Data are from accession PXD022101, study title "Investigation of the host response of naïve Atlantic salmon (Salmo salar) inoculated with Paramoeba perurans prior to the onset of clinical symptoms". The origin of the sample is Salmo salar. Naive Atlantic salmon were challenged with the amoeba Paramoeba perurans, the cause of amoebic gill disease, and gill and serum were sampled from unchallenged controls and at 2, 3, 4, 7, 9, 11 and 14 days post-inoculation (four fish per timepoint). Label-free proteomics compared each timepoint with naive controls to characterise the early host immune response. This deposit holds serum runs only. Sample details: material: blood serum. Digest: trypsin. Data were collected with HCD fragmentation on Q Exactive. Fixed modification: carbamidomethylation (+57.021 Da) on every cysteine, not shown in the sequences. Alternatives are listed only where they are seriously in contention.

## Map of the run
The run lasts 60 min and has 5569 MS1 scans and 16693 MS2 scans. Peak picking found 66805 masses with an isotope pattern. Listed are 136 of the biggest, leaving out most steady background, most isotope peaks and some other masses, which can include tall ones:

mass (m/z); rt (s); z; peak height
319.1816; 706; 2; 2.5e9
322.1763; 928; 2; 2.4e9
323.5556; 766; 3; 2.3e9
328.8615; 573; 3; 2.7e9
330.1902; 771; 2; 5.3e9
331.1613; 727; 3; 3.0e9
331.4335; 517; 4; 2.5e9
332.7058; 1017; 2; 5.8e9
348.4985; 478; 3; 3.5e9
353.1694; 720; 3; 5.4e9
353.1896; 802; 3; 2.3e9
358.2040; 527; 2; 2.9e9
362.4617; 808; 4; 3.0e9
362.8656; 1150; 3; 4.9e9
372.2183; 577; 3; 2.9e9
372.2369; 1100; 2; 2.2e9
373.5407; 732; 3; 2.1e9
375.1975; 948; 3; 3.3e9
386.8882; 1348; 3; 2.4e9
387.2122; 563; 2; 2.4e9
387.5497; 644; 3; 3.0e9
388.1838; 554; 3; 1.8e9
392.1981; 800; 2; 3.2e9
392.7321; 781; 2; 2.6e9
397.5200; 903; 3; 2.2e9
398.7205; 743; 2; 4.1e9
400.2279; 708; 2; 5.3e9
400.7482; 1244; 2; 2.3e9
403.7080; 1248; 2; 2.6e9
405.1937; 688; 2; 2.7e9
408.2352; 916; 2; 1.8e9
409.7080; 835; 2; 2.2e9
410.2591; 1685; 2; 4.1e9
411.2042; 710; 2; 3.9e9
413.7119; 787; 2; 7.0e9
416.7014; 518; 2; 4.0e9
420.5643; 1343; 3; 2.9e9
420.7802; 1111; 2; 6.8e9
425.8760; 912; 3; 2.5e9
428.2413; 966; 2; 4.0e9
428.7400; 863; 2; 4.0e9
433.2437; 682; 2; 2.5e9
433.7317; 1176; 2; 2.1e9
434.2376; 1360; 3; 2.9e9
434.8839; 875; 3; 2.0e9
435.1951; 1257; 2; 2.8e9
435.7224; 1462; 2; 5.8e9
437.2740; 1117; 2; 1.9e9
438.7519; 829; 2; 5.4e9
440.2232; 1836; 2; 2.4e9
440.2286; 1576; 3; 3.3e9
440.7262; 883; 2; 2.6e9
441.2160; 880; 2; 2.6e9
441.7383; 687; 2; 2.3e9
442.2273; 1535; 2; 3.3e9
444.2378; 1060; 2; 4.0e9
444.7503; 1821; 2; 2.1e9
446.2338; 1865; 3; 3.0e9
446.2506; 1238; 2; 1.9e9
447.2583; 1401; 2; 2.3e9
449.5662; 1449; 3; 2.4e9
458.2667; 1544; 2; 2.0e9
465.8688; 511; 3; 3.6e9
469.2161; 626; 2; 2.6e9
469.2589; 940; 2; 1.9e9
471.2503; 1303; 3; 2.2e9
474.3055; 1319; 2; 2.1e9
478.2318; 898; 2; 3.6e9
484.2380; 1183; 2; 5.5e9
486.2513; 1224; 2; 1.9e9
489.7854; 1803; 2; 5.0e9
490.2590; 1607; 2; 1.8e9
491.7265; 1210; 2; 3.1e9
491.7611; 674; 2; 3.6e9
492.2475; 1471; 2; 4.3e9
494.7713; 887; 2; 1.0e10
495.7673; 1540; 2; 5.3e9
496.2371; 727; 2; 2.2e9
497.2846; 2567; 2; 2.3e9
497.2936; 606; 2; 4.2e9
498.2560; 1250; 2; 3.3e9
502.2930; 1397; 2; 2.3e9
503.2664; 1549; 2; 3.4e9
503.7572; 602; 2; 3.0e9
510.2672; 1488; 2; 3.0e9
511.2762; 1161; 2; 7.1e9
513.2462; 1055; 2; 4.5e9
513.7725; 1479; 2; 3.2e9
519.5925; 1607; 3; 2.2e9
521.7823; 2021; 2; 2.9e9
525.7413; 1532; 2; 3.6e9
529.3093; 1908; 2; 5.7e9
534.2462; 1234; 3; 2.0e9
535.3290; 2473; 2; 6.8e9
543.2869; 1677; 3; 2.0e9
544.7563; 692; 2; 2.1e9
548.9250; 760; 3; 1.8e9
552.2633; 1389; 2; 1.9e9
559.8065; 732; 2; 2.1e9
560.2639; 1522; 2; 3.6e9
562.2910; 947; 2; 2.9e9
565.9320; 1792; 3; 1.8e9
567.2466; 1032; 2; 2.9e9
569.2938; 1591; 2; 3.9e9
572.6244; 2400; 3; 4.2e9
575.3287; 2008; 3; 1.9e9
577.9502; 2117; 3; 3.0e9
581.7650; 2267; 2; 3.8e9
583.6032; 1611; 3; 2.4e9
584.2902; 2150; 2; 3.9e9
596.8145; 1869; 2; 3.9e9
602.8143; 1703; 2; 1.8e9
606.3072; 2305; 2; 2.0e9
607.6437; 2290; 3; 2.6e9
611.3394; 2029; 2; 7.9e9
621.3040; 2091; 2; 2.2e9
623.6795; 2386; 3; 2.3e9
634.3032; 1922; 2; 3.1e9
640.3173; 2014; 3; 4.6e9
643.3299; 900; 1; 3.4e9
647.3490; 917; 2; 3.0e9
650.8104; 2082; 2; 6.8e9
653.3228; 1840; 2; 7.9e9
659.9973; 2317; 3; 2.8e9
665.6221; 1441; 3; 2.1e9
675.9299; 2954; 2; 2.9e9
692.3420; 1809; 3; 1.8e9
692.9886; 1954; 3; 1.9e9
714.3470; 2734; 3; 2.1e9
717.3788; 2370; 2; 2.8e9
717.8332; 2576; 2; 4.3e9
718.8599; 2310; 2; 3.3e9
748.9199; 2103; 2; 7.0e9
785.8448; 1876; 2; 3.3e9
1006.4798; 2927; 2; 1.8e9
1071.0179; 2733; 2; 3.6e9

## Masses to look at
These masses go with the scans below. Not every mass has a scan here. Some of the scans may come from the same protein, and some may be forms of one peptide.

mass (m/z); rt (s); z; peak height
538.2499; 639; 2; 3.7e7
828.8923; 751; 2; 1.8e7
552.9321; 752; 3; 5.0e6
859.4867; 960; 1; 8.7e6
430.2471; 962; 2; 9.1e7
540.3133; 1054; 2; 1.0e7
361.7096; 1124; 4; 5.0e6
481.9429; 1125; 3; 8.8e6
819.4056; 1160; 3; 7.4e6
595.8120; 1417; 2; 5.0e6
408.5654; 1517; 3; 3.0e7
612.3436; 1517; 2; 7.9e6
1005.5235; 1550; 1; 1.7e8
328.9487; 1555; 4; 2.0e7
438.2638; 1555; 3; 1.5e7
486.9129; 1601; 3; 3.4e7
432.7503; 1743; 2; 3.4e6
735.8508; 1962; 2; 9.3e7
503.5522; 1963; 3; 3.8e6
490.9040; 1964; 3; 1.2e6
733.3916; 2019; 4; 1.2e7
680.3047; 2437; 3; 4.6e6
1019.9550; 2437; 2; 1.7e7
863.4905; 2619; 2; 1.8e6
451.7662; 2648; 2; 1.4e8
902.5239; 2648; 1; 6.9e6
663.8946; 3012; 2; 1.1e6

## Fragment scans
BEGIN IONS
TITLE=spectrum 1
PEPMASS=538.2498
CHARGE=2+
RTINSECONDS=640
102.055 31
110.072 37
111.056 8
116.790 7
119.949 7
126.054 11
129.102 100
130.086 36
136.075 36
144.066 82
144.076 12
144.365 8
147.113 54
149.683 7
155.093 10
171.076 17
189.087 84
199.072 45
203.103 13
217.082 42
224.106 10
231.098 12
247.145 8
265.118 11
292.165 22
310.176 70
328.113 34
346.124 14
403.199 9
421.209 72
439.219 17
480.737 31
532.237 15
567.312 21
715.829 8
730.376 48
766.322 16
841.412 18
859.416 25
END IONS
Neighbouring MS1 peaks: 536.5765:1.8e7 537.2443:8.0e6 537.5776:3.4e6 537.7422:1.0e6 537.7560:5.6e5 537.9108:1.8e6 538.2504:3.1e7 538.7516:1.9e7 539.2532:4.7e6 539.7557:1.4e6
Peak annotations: -
Putative IDs: no reliable match

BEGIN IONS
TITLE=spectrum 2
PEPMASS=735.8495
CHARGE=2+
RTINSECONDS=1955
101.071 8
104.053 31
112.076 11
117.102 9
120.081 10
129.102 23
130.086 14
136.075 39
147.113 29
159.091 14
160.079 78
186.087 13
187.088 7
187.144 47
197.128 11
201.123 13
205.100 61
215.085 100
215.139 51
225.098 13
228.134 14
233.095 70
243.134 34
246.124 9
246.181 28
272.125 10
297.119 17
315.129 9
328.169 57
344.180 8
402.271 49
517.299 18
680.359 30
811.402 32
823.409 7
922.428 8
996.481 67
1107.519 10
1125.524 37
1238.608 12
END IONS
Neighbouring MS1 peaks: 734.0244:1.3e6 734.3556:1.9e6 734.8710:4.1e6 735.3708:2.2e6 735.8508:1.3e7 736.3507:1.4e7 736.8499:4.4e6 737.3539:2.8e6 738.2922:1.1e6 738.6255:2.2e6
Peak annotations: 147.11: y1, 246.18: y2, 402.27: y4, 517.30: y5, 680.36: y6, 811.40: y7, 996.48: y9, 1125.52: y10, 1238.61: y11, 233.10: b2, 129.10: y1-H2O, 130.09: y1-NH3, 922.43: y8-NH3, 1107.52: y10-H2O, 215.09: b2-H2O, 328.17: b3-H2O, 205.10: a2, 186.09: GQ internal, 187.14: TI-CO internal, 197.13: TI-H2O internal, 215.14: TI internal, 243.13: IE internal, 272.13: DGV internal, 297.12: EGQ-H2O internal, 315.13: EGQ internal, 344.18: TIE internal, 101.07: Q immonium, 104.05: M immonium, 136.08: Y immonium
Putative IDs:
- MTIEGQMYDGVVK (confidence 0.99)
Source protein: Inter-alpha-trypsin inhibitor heavy chain H3 isoform X1 (LOC106583443, A0A1S3P657)

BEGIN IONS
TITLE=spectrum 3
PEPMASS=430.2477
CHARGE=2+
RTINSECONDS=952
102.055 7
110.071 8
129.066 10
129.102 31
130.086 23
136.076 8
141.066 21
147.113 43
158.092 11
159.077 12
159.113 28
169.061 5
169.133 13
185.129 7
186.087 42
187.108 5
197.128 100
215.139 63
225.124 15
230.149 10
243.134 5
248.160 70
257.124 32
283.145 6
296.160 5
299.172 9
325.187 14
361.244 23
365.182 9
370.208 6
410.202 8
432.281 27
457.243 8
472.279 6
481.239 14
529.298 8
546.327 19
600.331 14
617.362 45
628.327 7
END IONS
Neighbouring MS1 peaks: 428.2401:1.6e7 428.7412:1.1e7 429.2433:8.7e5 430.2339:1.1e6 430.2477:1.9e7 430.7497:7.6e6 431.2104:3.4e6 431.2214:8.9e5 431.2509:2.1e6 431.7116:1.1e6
Peak annotations: 147.11: y1, 248.16: y2, 361.24: y3, 432.28: y4, 546.33: y5, 617.36: y6, 243.13: b2, 129.10: y1-H2O, 130.09: y1-NH3, 230.15: y2-H2O, 529.30: y5-NH3, 600.33: y6-NH3, 225.12: b2-H2O, 296.16: b3-H2O, 410.20: b4-H2O, 481.24: b5-H2O, 102.06: a1, 215.14: a2, 158.09: AN-CO internal, 185.13: LA internal, 186.09: AN internal, 257.12: ANA internal, 299.17: LAN internal, 370.21: LANA internal
Putative IDs:
- ELANAITK (confidence 0.99)
Source protein: Inter-alpha-trypsin inhibitor heavy chain H3 isoform X1 (LOC106583443, A0A1S3P657)

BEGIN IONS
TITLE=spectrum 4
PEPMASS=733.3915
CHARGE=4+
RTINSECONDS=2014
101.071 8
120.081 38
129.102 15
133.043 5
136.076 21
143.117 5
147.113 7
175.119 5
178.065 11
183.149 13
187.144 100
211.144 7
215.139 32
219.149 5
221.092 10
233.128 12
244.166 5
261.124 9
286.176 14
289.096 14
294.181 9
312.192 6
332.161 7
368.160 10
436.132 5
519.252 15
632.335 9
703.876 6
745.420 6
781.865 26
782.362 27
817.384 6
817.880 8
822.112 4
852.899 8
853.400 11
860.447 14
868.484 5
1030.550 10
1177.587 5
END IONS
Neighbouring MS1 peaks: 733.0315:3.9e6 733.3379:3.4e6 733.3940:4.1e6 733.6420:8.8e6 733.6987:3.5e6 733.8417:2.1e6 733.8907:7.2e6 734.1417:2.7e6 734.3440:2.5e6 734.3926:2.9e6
Peak annotations: 147.11: y1, 244.17: y2, 703.88: y13²⁺, 822.11: y23³⁺, 221.09: b2, 368.16: b3, 129.10: y1-H2O, 101.07: Q immonium, 120.08: F immonium, 136.08: Y immonium
Putative IDs:
- YGFVTPLTSMVVTKPQGETSQVAHKPK (confidence 0.60)
- other (confidence 0.40)
Source protein: Inter-alpha-trypsin inhibitor heavy chain H3 isoform X1 (LOC106583443, A0A1S3P657), if the peptide is right

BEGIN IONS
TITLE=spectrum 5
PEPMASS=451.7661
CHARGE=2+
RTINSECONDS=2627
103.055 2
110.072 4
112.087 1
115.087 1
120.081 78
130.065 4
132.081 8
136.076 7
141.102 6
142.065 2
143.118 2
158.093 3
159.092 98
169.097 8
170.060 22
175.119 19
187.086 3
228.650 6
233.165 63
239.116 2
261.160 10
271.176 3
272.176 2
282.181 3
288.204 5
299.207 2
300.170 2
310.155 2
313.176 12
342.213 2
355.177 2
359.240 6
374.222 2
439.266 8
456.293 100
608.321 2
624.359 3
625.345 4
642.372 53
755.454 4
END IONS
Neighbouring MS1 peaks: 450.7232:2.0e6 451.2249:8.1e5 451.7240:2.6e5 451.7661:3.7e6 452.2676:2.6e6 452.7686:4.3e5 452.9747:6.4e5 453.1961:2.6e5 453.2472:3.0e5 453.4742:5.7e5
Peak annotations: 175.12: y1, 288.20: y2, 359.24: y3, 456.29: y4, 228.65: y4²⁺, 642.37: y5, 755.45: y6, 261.16: b2, 158.09: y1-NH3, 271.18: y2-NH3, 342.21: y3-NH3, 439.27: y4-NH3, 625.35: y5-NH3, 313.18: y5-NH3²⁺, 233.17: a2, 141.10: PA-CO internal, 169.10: PA internal, 272.18: LW-CO internal, 282.18: PAL internal, 300.17: LW internal, 355.18: WPA internal, 112.09: R-NH3 immonium, 120.08: F immonium, 159.09: W immonium
Putative IDs:
- FLWPALR (confidence 0.99)
Source protein: Inter-alpha-trypsin inhibitor heavy chain H3 isoform X1 (LOC106583443, A0A1S3P657)

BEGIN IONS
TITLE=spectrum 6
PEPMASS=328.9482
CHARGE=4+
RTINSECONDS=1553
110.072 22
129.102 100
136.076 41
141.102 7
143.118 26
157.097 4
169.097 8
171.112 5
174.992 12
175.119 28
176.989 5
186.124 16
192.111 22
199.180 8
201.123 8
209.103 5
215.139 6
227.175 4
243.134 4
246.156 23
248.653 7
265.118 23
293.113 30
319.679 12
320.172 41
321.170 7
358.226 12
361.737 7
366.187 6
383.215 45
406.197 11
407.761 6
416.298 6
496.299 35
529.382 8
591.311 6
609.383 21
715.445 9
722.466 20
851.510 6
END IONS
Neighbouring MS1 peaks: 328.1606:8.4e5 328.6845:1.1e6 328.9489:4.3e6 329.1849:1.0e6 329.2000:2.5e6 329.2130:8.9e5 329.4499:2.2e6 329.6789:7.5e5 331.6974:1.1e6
Peak annotations: 175.12: y1, 246.16: y2, 383.22: y3, 192.11: y3²⁺, 496.30: y4, 248.65: y4²⁺, 609.38: y5, 722.47: y6, 361.74: y6²⁺, 851.51: y7, 171.11: b2, 591.31: b5, 366.19: y3-NH3, 141.10: b3-H2O²⁺, 143.12: a2, 186.12: GK internal, 199.18: LL-CO internal, 209.10: HA internal, 215.14: EL-CO internal, 227.18: LL internal, 243.13: EL internal, 265.12: YE-CO internal, 293.11: YE internal, 406.20: YEL internal, 110.07: H immonium, 136.08: Y immonium
Putative IDs:
- LGKYELLIHAR (confidence 0.99)
Source protein: Inter-alpha-trypsin inhibitor heavy chain H3 isoform X1 (LOC106583443, A0A1S3P657)

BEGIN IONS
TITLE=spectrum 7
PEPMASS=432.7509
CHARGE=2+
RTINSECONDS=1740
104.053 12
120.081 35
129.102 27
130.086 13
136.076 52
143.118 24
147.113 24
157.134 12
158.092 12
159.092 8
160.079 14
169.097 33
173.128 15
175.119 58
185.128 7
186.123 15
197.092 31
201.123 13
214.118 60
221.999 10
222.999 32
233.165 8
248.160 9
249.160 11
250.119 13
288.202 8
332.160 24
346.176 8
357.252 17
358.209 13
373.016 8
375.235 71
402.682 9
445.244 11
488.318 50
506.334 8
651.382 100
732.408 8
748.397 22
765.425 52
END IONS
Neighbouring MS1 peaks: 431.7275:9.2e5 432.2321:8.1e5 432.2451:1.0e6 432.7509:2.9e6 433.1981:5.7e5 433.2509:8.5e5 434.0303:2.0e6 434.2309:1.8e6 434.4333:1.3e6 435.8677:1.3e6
Peak annotations: 175.12: y1, 288.20: y2, 375.24: y3, 488.32: y4, 651.38: y5, 765.43: y6, 214.12: b2, 158.09: y1-NH3, 358.21: y3-NH3, 748.40: y6-NH3, 197.09: b2-NH3, 186.12: a2, 173.13: LS-CO internal, 201.12: LS internal, 136.08: Y immonium
Putative IDs:
- VNYLSLR (confidence 0.99)
Source protein: von Willebrand factor (vwf, A0ABM3CDC4)

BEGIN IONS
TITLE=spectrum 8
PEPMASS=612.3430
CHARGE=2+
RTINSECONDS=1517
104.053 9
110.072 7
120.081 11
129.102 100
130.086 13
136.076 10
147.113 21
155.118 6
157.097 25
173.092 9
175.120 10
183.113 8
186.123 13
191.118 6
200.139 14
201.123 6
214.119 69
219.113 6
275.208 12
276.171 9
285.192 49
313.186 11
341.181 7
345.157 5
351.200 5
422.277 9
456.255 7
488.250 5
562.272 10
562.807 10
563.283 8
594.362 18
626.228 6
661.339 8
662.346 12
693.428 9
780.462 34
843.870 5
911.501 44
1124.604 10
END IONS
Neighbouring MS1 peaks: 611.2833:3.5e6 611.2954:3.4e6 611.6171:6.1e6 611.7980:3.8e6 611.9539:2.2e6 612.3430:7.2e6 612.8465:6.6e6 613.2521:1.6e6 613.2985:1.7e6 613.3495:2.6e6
Peak annotations: 147.11: y1, 275.21: y2, 422.28: y3, 911.50: y7, 456.26: y7²⁺, 1124.60: y9, 562.81: y9²⁺, 214.12: b2, 313.19: b3, 129.10: y1-H2O, 130.09: y1-NH3, 186.12: a2, 285.19: a3, 276.17: FK internal, 120.08: F immonium
Putative IDs:
- VNVFDNLFKK (confidence 0.99)
Source protein: Neurofilament heavy polypeptide isoform X1 (LOC106567121, A0A1S3LKT6)

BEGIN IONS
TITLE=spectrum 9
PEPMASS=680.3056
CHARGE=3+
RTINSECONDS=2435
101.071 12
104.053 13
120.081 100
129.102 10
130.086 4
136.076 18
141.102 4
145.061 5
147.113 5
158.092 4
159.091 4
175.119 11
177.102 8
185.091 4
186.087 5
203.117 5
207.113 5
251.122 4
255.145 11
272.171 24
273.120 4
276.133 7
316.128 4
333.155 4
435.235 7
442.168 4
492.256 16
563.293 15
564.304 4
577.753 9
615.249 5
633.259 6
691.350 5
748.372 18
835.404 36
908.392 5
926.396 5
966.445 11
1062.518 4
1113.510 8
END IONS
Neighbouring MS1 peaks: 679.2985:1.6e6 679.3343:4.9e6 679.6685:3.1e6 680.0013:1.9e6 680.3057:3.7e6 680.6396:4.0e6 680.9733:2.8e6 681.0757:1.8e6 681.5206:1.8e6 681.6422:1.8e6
Peak annotations: 175.12: y1, 272.17: y2, 435.24: y3, 492.26: y4, 563.29: y5, 691.35: y6, 748.37: y7, 835.40: y8, 966.45: y9, 1113.51: y10, 186.09: b2, 333.16: b3, 926.40: b9, 255.15: y2-NH3, 316.13: b3-NH3, 633.26: b7-H2O, 908.39: b9-H2O, 101.07: a1, 158.09: a2, 145.06: SG internal, 273.12: SGQ internal, 276.13: FQ internal, 104.05: M immonium, 120.08: F immonium, 136.08: Y immonium
Putative IDs:
- QGFSGSSFQFMSGQAGYPR (confidence 0.99)
Source protein: Inter-alpha-trypsin inhibitor heavy chain H3 isoform X1 (LOC106583443, A0A1S3P657)

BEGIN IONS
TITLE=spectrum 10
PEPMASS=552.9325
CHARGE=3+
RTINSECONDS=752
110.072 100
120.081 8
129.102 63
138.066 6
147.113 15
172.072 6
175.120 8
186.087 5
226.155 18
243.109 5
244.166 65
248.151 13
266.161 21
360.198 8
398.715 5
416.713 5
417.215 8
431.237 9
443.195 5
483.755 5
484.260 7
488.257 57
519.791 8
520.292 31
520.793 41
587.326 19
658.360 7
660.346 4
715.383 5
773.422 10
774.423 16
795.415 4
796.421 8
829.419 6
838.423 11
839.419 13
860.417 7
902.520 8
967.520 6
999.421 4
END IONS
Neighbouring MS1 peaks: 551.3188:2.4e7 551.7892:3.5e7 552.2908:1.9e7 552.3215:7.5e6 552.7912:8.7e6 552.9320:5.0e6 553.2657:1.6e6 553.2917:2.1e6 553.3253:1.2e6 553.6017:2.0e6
Peak annotations: 175.12: y1, 360.20: y3, 431.24: y4, 488.26: y5, 587.33: y6, 658.36: y7, 715.38: y8, 829.42: y10, 172.07: b3, 999.42: b16
Putative IDs:
- GGGSGGGGGVGGAGGGAVGAGQR (confidence 0.90)
Source protein: Inter-alpha-trypsin inhibitor heavy chain H3 isoform X1 (LOC106583443, A0A1S3P657)

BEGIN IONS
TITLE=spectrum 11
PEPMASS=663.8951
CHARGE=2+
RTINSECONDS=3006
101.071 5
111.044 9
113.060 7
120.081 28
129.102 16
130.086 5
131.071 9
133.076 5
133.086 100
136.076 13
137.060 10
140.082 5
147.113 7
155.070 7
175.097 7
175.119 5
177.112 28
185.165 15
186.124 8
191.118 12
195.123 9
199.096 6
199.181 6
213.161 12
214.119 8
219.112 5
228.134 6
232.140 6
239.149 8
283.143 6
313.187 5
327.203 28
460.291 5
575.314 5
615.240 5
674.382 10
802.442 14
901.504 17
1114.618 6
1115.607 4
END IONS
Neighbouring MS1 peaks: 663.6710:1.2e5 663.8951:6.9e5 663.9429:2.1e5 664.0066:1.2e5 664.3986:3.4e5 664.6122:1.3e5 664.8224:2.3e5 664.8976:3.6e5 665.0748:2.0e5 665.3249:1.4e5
Peak annotations: 175.12: y1, 232.14: y2, 674.38: y6, 802.44: y7, 901.50: y8, 1114.62: y10, 213.16: b2, 327.20: b3, 185.17: a2, 313.19: NVV internal, 101.07: Q immonium
Putative IDs:
- VLNVVQSILEGR (confidence 0.65)
- VINVVQSILEGR (confidence 0.25)
Source protein: a variant or close relative of Phosphatidylcholine-sterol acyltransferase (lcat, A0A1S3KMB6)

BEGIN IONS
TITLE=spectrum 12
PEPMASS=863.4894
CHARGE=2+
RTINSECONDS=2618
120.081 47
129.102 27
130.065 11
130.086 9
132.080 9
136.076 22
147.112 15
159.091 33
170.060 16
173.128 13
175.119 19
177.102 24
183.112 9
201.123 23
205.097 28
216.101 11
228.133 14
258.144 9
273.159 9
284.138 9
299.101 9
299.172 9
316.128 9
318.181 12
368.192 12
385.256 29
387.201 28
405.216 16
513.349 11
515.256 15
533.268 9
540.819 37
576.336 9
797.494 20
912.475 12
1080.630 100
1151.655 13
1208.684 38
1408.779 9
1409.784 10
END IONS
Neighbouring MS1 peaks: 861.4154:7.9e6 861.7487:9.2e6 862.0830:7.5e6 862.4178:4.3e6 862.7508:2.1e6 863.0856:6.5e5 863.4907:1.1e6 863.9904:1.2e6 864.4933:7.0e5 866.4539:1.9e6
Peak annotations: 175.12: y1, 385.26: y3, 513.35: y4, 797.49: y8, 1080.63: y10, 540.82: y10²⁺, 1151.66: y11, 576.34: y11²⁺, 1208.68: y12, 205.10: b2, 318.18: b3, 405.22: b4, 387.20: b4-H2O, 177.10: a2, 173.13: IS-CO internal, 183.11: IS-H2O internal, 201.12: IS internal, 228.13: GAV internal, 258.14: SLG internal, 284.14: PW internal, 120.08: F immonium, 159.09: W immonium
Putative IDs:
- GFISLGAPWGGAVKPIR (confidence 0.50)
- GFISLGAPWGGAVKPLR (confidence 0.50)
Source protein: Phosphatidylcholine-sterol acyltransferase (lcat, A0A1S3KMB6)

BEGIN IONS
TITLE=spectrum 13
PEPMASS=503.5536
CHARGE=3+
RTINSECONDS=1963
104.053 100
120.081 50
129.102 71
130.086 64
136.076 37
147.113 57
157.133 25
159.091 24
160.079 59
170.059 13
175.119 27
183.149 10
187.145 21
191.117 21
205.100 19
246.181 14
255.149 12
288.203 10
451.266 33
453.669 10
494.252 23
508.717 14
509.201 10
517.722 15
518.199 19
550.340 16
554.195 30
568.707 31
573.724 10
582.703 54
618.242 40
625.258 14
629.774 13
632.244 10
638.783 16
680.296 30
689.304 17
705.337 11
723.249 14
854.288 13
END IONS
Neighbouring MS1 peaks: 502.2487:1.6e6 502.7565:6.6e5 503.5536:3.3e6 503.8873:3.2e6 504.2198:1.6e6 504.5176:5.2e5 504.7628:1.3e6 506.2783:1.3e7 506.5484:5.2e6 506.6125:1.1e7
Peak annotations: 147.11: y1, 246.18: y2, 517.72: y9²⁺, 638.78: y11²⁺, 689.30: y12²⁺, 129.10: y1-H2O, 130.09: y1-NH3, 508.72: y9-H2O²⁺, 509.20: y9-NH3²⁺, 573.72: y10-NH3²⁺, 629.77: y11-H2O²⁺, 680.30: y12-H2O²⁺, 205.10: a2, 104.05: M immonium, 136.08: Y immonium
Putative IDs:
- MTIEGQMYDGVVK plus a calcium ion in place of two protons (+37.947 Da), site not determined (confidence 0.40)
- other (confidence 0.60)
Source protein: Inter-alpha-trypsin inhibitor heavy chain H3 isoform X1 (LOC106583443, A0A1S3P657), if the peptide is right

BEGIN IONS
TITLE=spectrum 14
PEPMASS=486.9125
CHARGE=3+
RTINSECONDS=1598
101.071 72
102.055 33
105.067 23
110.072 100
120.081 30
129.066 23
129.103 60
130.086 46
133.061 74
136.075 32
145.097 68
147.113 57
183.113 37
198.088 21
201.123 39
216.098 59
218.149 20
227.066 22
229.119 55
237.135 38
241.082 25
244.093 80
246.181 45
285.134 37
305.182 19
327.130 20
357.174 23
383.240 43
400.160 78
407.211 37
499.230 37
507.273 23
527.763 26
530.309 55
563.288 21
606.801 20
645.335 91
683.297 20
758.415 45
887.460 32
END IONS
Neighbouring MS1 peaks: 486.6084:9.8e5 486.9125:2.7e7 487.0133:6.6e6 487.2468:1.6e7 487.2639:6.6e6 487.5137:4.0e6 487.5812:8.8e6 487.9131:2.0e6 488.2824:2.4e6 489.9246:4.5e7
Peak annotations: 147.11: y1, 246.18: y2, 383.24: y3, 530.31: y4, 645.34: y5, 758.42: y6, 887.46: y7, 229.12: b2, 357.17: b3, 129.10: y1-H2O, 130.09: y1-NH3, 606.80: y10-H2O²⁺, 683.30: b6-H2O, 201.12: a2, 198.09: QS-H2O internal, 216.10: QS internal, 237.14: HV internal, 244.09: DQ internal, 285.13: FH internal, 400.16: DFH internal, 499.23: DFHV internal, 101.07: Q immonium, 102.06: E immonium, 110.07: H immonium, 120.08: F immonium
Putative IDs:
- IDQSQEIDFHVK (confidence 0.99)
Source protein: Inter-alpha-trypsin inhibitor heavy chain H3 isoform X1 (LOC106583443, A0A1S3P657)

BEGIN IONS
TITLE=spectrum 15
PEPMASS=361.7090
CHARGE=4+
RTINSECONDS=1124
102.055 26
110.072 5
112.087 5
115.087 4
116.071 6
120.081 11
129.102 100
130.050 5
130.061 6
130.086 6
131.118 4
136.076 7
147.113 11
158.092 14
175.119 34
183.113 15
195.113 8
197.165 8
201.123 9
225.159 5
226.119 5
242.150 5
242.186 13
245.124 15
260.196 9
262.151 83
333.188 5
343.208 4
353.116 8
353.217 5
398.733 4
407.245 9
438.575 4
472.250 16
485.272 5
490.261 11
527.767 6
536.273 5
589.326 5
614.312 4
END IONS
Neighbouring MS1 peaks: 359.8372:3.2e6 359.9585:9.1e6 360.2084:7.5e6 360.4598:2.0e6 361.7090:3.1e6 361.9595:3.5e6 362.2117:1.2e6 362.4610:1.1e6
Peak annotations: 175.12: y1, 262.15: y2, 490.26: y4, 589.33: y5, 242.19: b2, 158.09: y1-NH3, 245.12: y2-NH3, 343.21: y3-H2O, 472.25: y4-H2O, 536.27: y9-H2O²⁺, 225.16: b2-NH3, 242.15: IQ internal, 485.27: KIQD internal, 102.06: E immonium, 112.09: R-NH3 immonium
Putative IDs:
- LKIQDKEVEVSR (confidence 0.90)
Source protein: Inter-alpha-trypsin inhibitor heavy chain H3 isoform X1 (LOC106583443, A0A1S3P657)

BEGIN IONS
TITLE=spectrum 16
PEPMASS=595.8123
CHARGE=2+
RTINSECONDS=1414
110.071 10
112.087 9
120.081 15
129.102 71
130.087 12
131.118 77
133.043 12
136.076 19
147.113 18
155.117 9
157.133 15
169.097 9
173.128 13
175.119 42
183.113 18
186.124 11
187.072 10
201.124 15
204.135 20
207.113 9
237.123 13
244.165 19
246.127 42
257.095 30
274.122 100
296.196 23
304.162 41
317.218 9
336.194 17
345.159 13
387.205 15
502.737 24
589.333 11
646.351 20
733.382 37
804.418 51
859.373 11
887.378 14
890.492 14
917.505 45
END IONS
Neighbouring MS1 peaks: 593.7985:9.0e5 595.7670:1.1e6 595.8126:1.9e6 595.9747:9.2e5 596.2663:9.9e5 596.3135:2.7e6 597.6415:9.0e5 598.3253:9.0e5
Peak annotations: 147.11: y1, 204.14: y2, 317.22: y3, 589.33: y6, 646.35: y7, 733.38: y8, 804.42: y9, 917.51: y10, 274.12: b2, 387.21: b3, 129.10: y1-H2O, 130.09: y1-NH3, 186.12: y2-H2O, 246.13: a2, 345.16: CLA internal, 133.04: C(cam) immonium
Putative IDs:
- LCLASGGTNIGK (confidence 0.99)
Source protein: Beta-defensin-3 (DEFB3, A0A6H0YC07)

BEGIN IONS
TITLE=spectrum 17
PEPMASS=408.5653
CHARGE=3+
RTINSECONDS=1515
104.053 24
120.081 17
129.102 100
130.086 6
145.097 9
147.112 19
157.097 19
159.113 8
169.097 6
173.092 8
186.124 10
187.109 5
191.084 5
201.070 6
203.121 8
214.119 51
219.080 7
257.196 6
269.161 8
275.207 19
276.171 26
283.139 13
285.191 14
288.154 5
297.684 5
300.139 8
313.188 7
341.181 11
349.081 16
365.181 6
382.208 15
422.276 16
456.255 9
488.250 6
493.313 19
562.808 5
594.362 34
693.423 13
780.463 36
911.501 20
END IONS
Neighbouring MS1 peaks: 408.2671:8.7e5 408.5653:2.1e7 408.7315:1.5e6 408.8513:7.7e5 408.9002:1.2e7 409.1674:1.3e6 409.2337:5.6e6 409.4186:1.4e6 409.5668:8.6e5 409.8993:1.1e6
The same neutral mass as scan 8, in a different charge state and at about the same time. The peaks in common include scan 8's b2, b3, y1, y2, y3, y7, y7²⁺ and y9²⁺.
Peak annotations: 147.11: y1, 275.21: y2, 422.28: y3, 911.50: y7, 456.26: y7²⁺, 562.81: y9²⁺, 214.12: b2, 313.19: b3, 129.10: y1-H2O, 130.09: y1-NH3, 257.20: y2-H2O, 186.12: a2, 285.19: a3, 120.08: F immonium
Putative IDs:
- VNVFDNLFKK (confidence 0.99)
Source protein: Neurofilament heavy polypeptide isoform X1 (LOC106567121, A0A1S3LKT6)

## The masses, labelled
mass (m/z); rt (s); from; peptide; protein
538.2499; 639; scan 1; unlabelled; -
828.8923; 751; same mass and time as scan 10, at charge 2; GGGSGGGGGVGGAGGGAVGAGQR; Inter-alpha-trypsin inhibitor heavy chain H3 isoform X1 (A0A1S3P657)
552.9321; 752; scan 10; GGGSGGGGGVGGAGGGAVGAGQR; Inter-alpha-trypsin inhibitor heavy chain H3 isoform X1 (A0A1S3P657)
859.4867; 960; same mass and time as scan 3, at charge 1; ELANAITK; Inter-alpha-trypsin inhibitor heavy chain H3 isoform X1 (A0A1S3P657)
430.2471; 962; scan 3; ELANAITK; Inter-alpha-trypsin inhibitor heavy chain H3 isoform X1 (A0A1S3P657)
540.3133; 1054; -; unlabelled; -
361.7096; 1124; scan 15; LKIQDKEVEVSR; Inter-alpha-trypsin inhibitor heavy chain H3 isoform X1 (A0A1S3P657)
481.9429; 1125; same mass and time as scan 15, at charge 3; LKIQDKEVEVSR; Inter-alpha-trypsin inhibitor heavy chain H3 isoform X1 (A0A1S3P657)
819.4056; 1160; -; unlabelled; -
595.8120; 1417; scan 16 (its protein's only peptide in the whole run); LCLASGGTNIGK; DEFB3 (rests on one peptide)
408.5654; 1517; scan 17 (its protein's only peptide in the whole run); VNVFDNLFKK; Neurofilament heavy polypeptide isoform X1 (A0A1S3LKT6) (rests on one peptide)
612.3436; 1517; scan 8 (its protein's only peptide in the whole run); VNVFDNLFKK; Neurofilament heavy polypeptide isoform X1 (A0A1S3LKT6) (rests on one peptide)
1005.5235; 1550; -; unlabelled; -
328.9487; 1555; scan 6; LGKYELLIHAR; Inter-alpha-trypsin inhibitor heavy chain H3 isoform X1 (A0A1S3P657)
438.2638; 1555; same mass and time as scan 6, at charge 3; LGKYELLIHAR; Inter-alpha-trypsin inhibitor heavy chain H3 isoform X1 (A0A1S3P657)
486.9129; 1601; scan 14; IDQSQEIDFHVK; Inter-alpha-trypsin inhibitor heavy chain H3 isoform X1 (A0A1S3P657)
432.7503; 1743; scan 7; VNYLSLR; vwf
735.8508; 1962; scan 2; MTIEGQMYDGVVK; Inter-alpha-trypsin inhibitor heavy chain H3 isoform X1 (A0A1S3P657)
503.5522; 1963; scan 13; MTIEGQMYDGVVK and a calcium ion in place of two protons (+37.947 Da), position not fixed by the fragments (only a guess); Inter-alpha-trypsin inhibitor heavy chain H3 isoform X1 (A0A1S3P657), if the peptide is right
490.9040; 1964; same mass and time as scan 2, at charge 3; MTIEGQMYDGVVK; Inter-alpha-trypsin inhibitor heavy chain H3 isoform X1 (A0A1S3P657)
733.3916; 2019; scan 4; YGFVTPLTSMVVTKPQGETSQVAHKPK (uncertain); Inter-alpha-trypsin inhibitor heavy chain H3 isoform X1 (A0A1S3P657), if the peptide is right
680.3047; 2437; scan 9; QGFSGSSFQFMSGQAGYPR; Inter-alpha-trypsin inhibitor heavy chain H3 isoform X1 (A0A1S3P657)
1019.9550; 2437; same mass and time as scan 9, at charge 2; QGFSGSSFQFMSGQAGYPR; Inter-alpha-trypsin inhibitor heavy chain H3 isoform X1 (A0A1S3P657)
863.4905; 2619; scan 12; GFISLGAPWGGAVKPIR (I or L uncertain); lcat
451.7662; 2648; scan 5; FLWPALR; Inter-alpha-trypsin inhibitor heavy chain H3 isoform X1 (A0A1S3P657)
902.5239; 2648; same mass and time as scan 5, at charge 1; FLWPALR; Inter-alpha-trypsin inhibitor heavy chain H3 isoform X1 (A0A1S3P657)
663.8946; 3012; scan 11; VLNVVQSILEGR (I or L uncertain); a variant or close relative of lcat

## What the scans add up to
- Scans 2, 3, 5, 6, 9, 10, 14 and 15: 8 peptides of Inter-alpha-trypsin inhibitor heavy chain H3 isoform X1 (LOC106583443, A0A1S3P657). These scans cover residues 58-69, 81-93, 151-161, 194-201, 602-620, 663-685, 846-852 and 881-892 of its 929 residues. Scans 4 and 13 may belong here too.
- Scans 11 and 12: 2 peptides of Phosphatidylcholine-sterol acyltransferase (lcat, A0A1S3KMB6) or of its close relatives.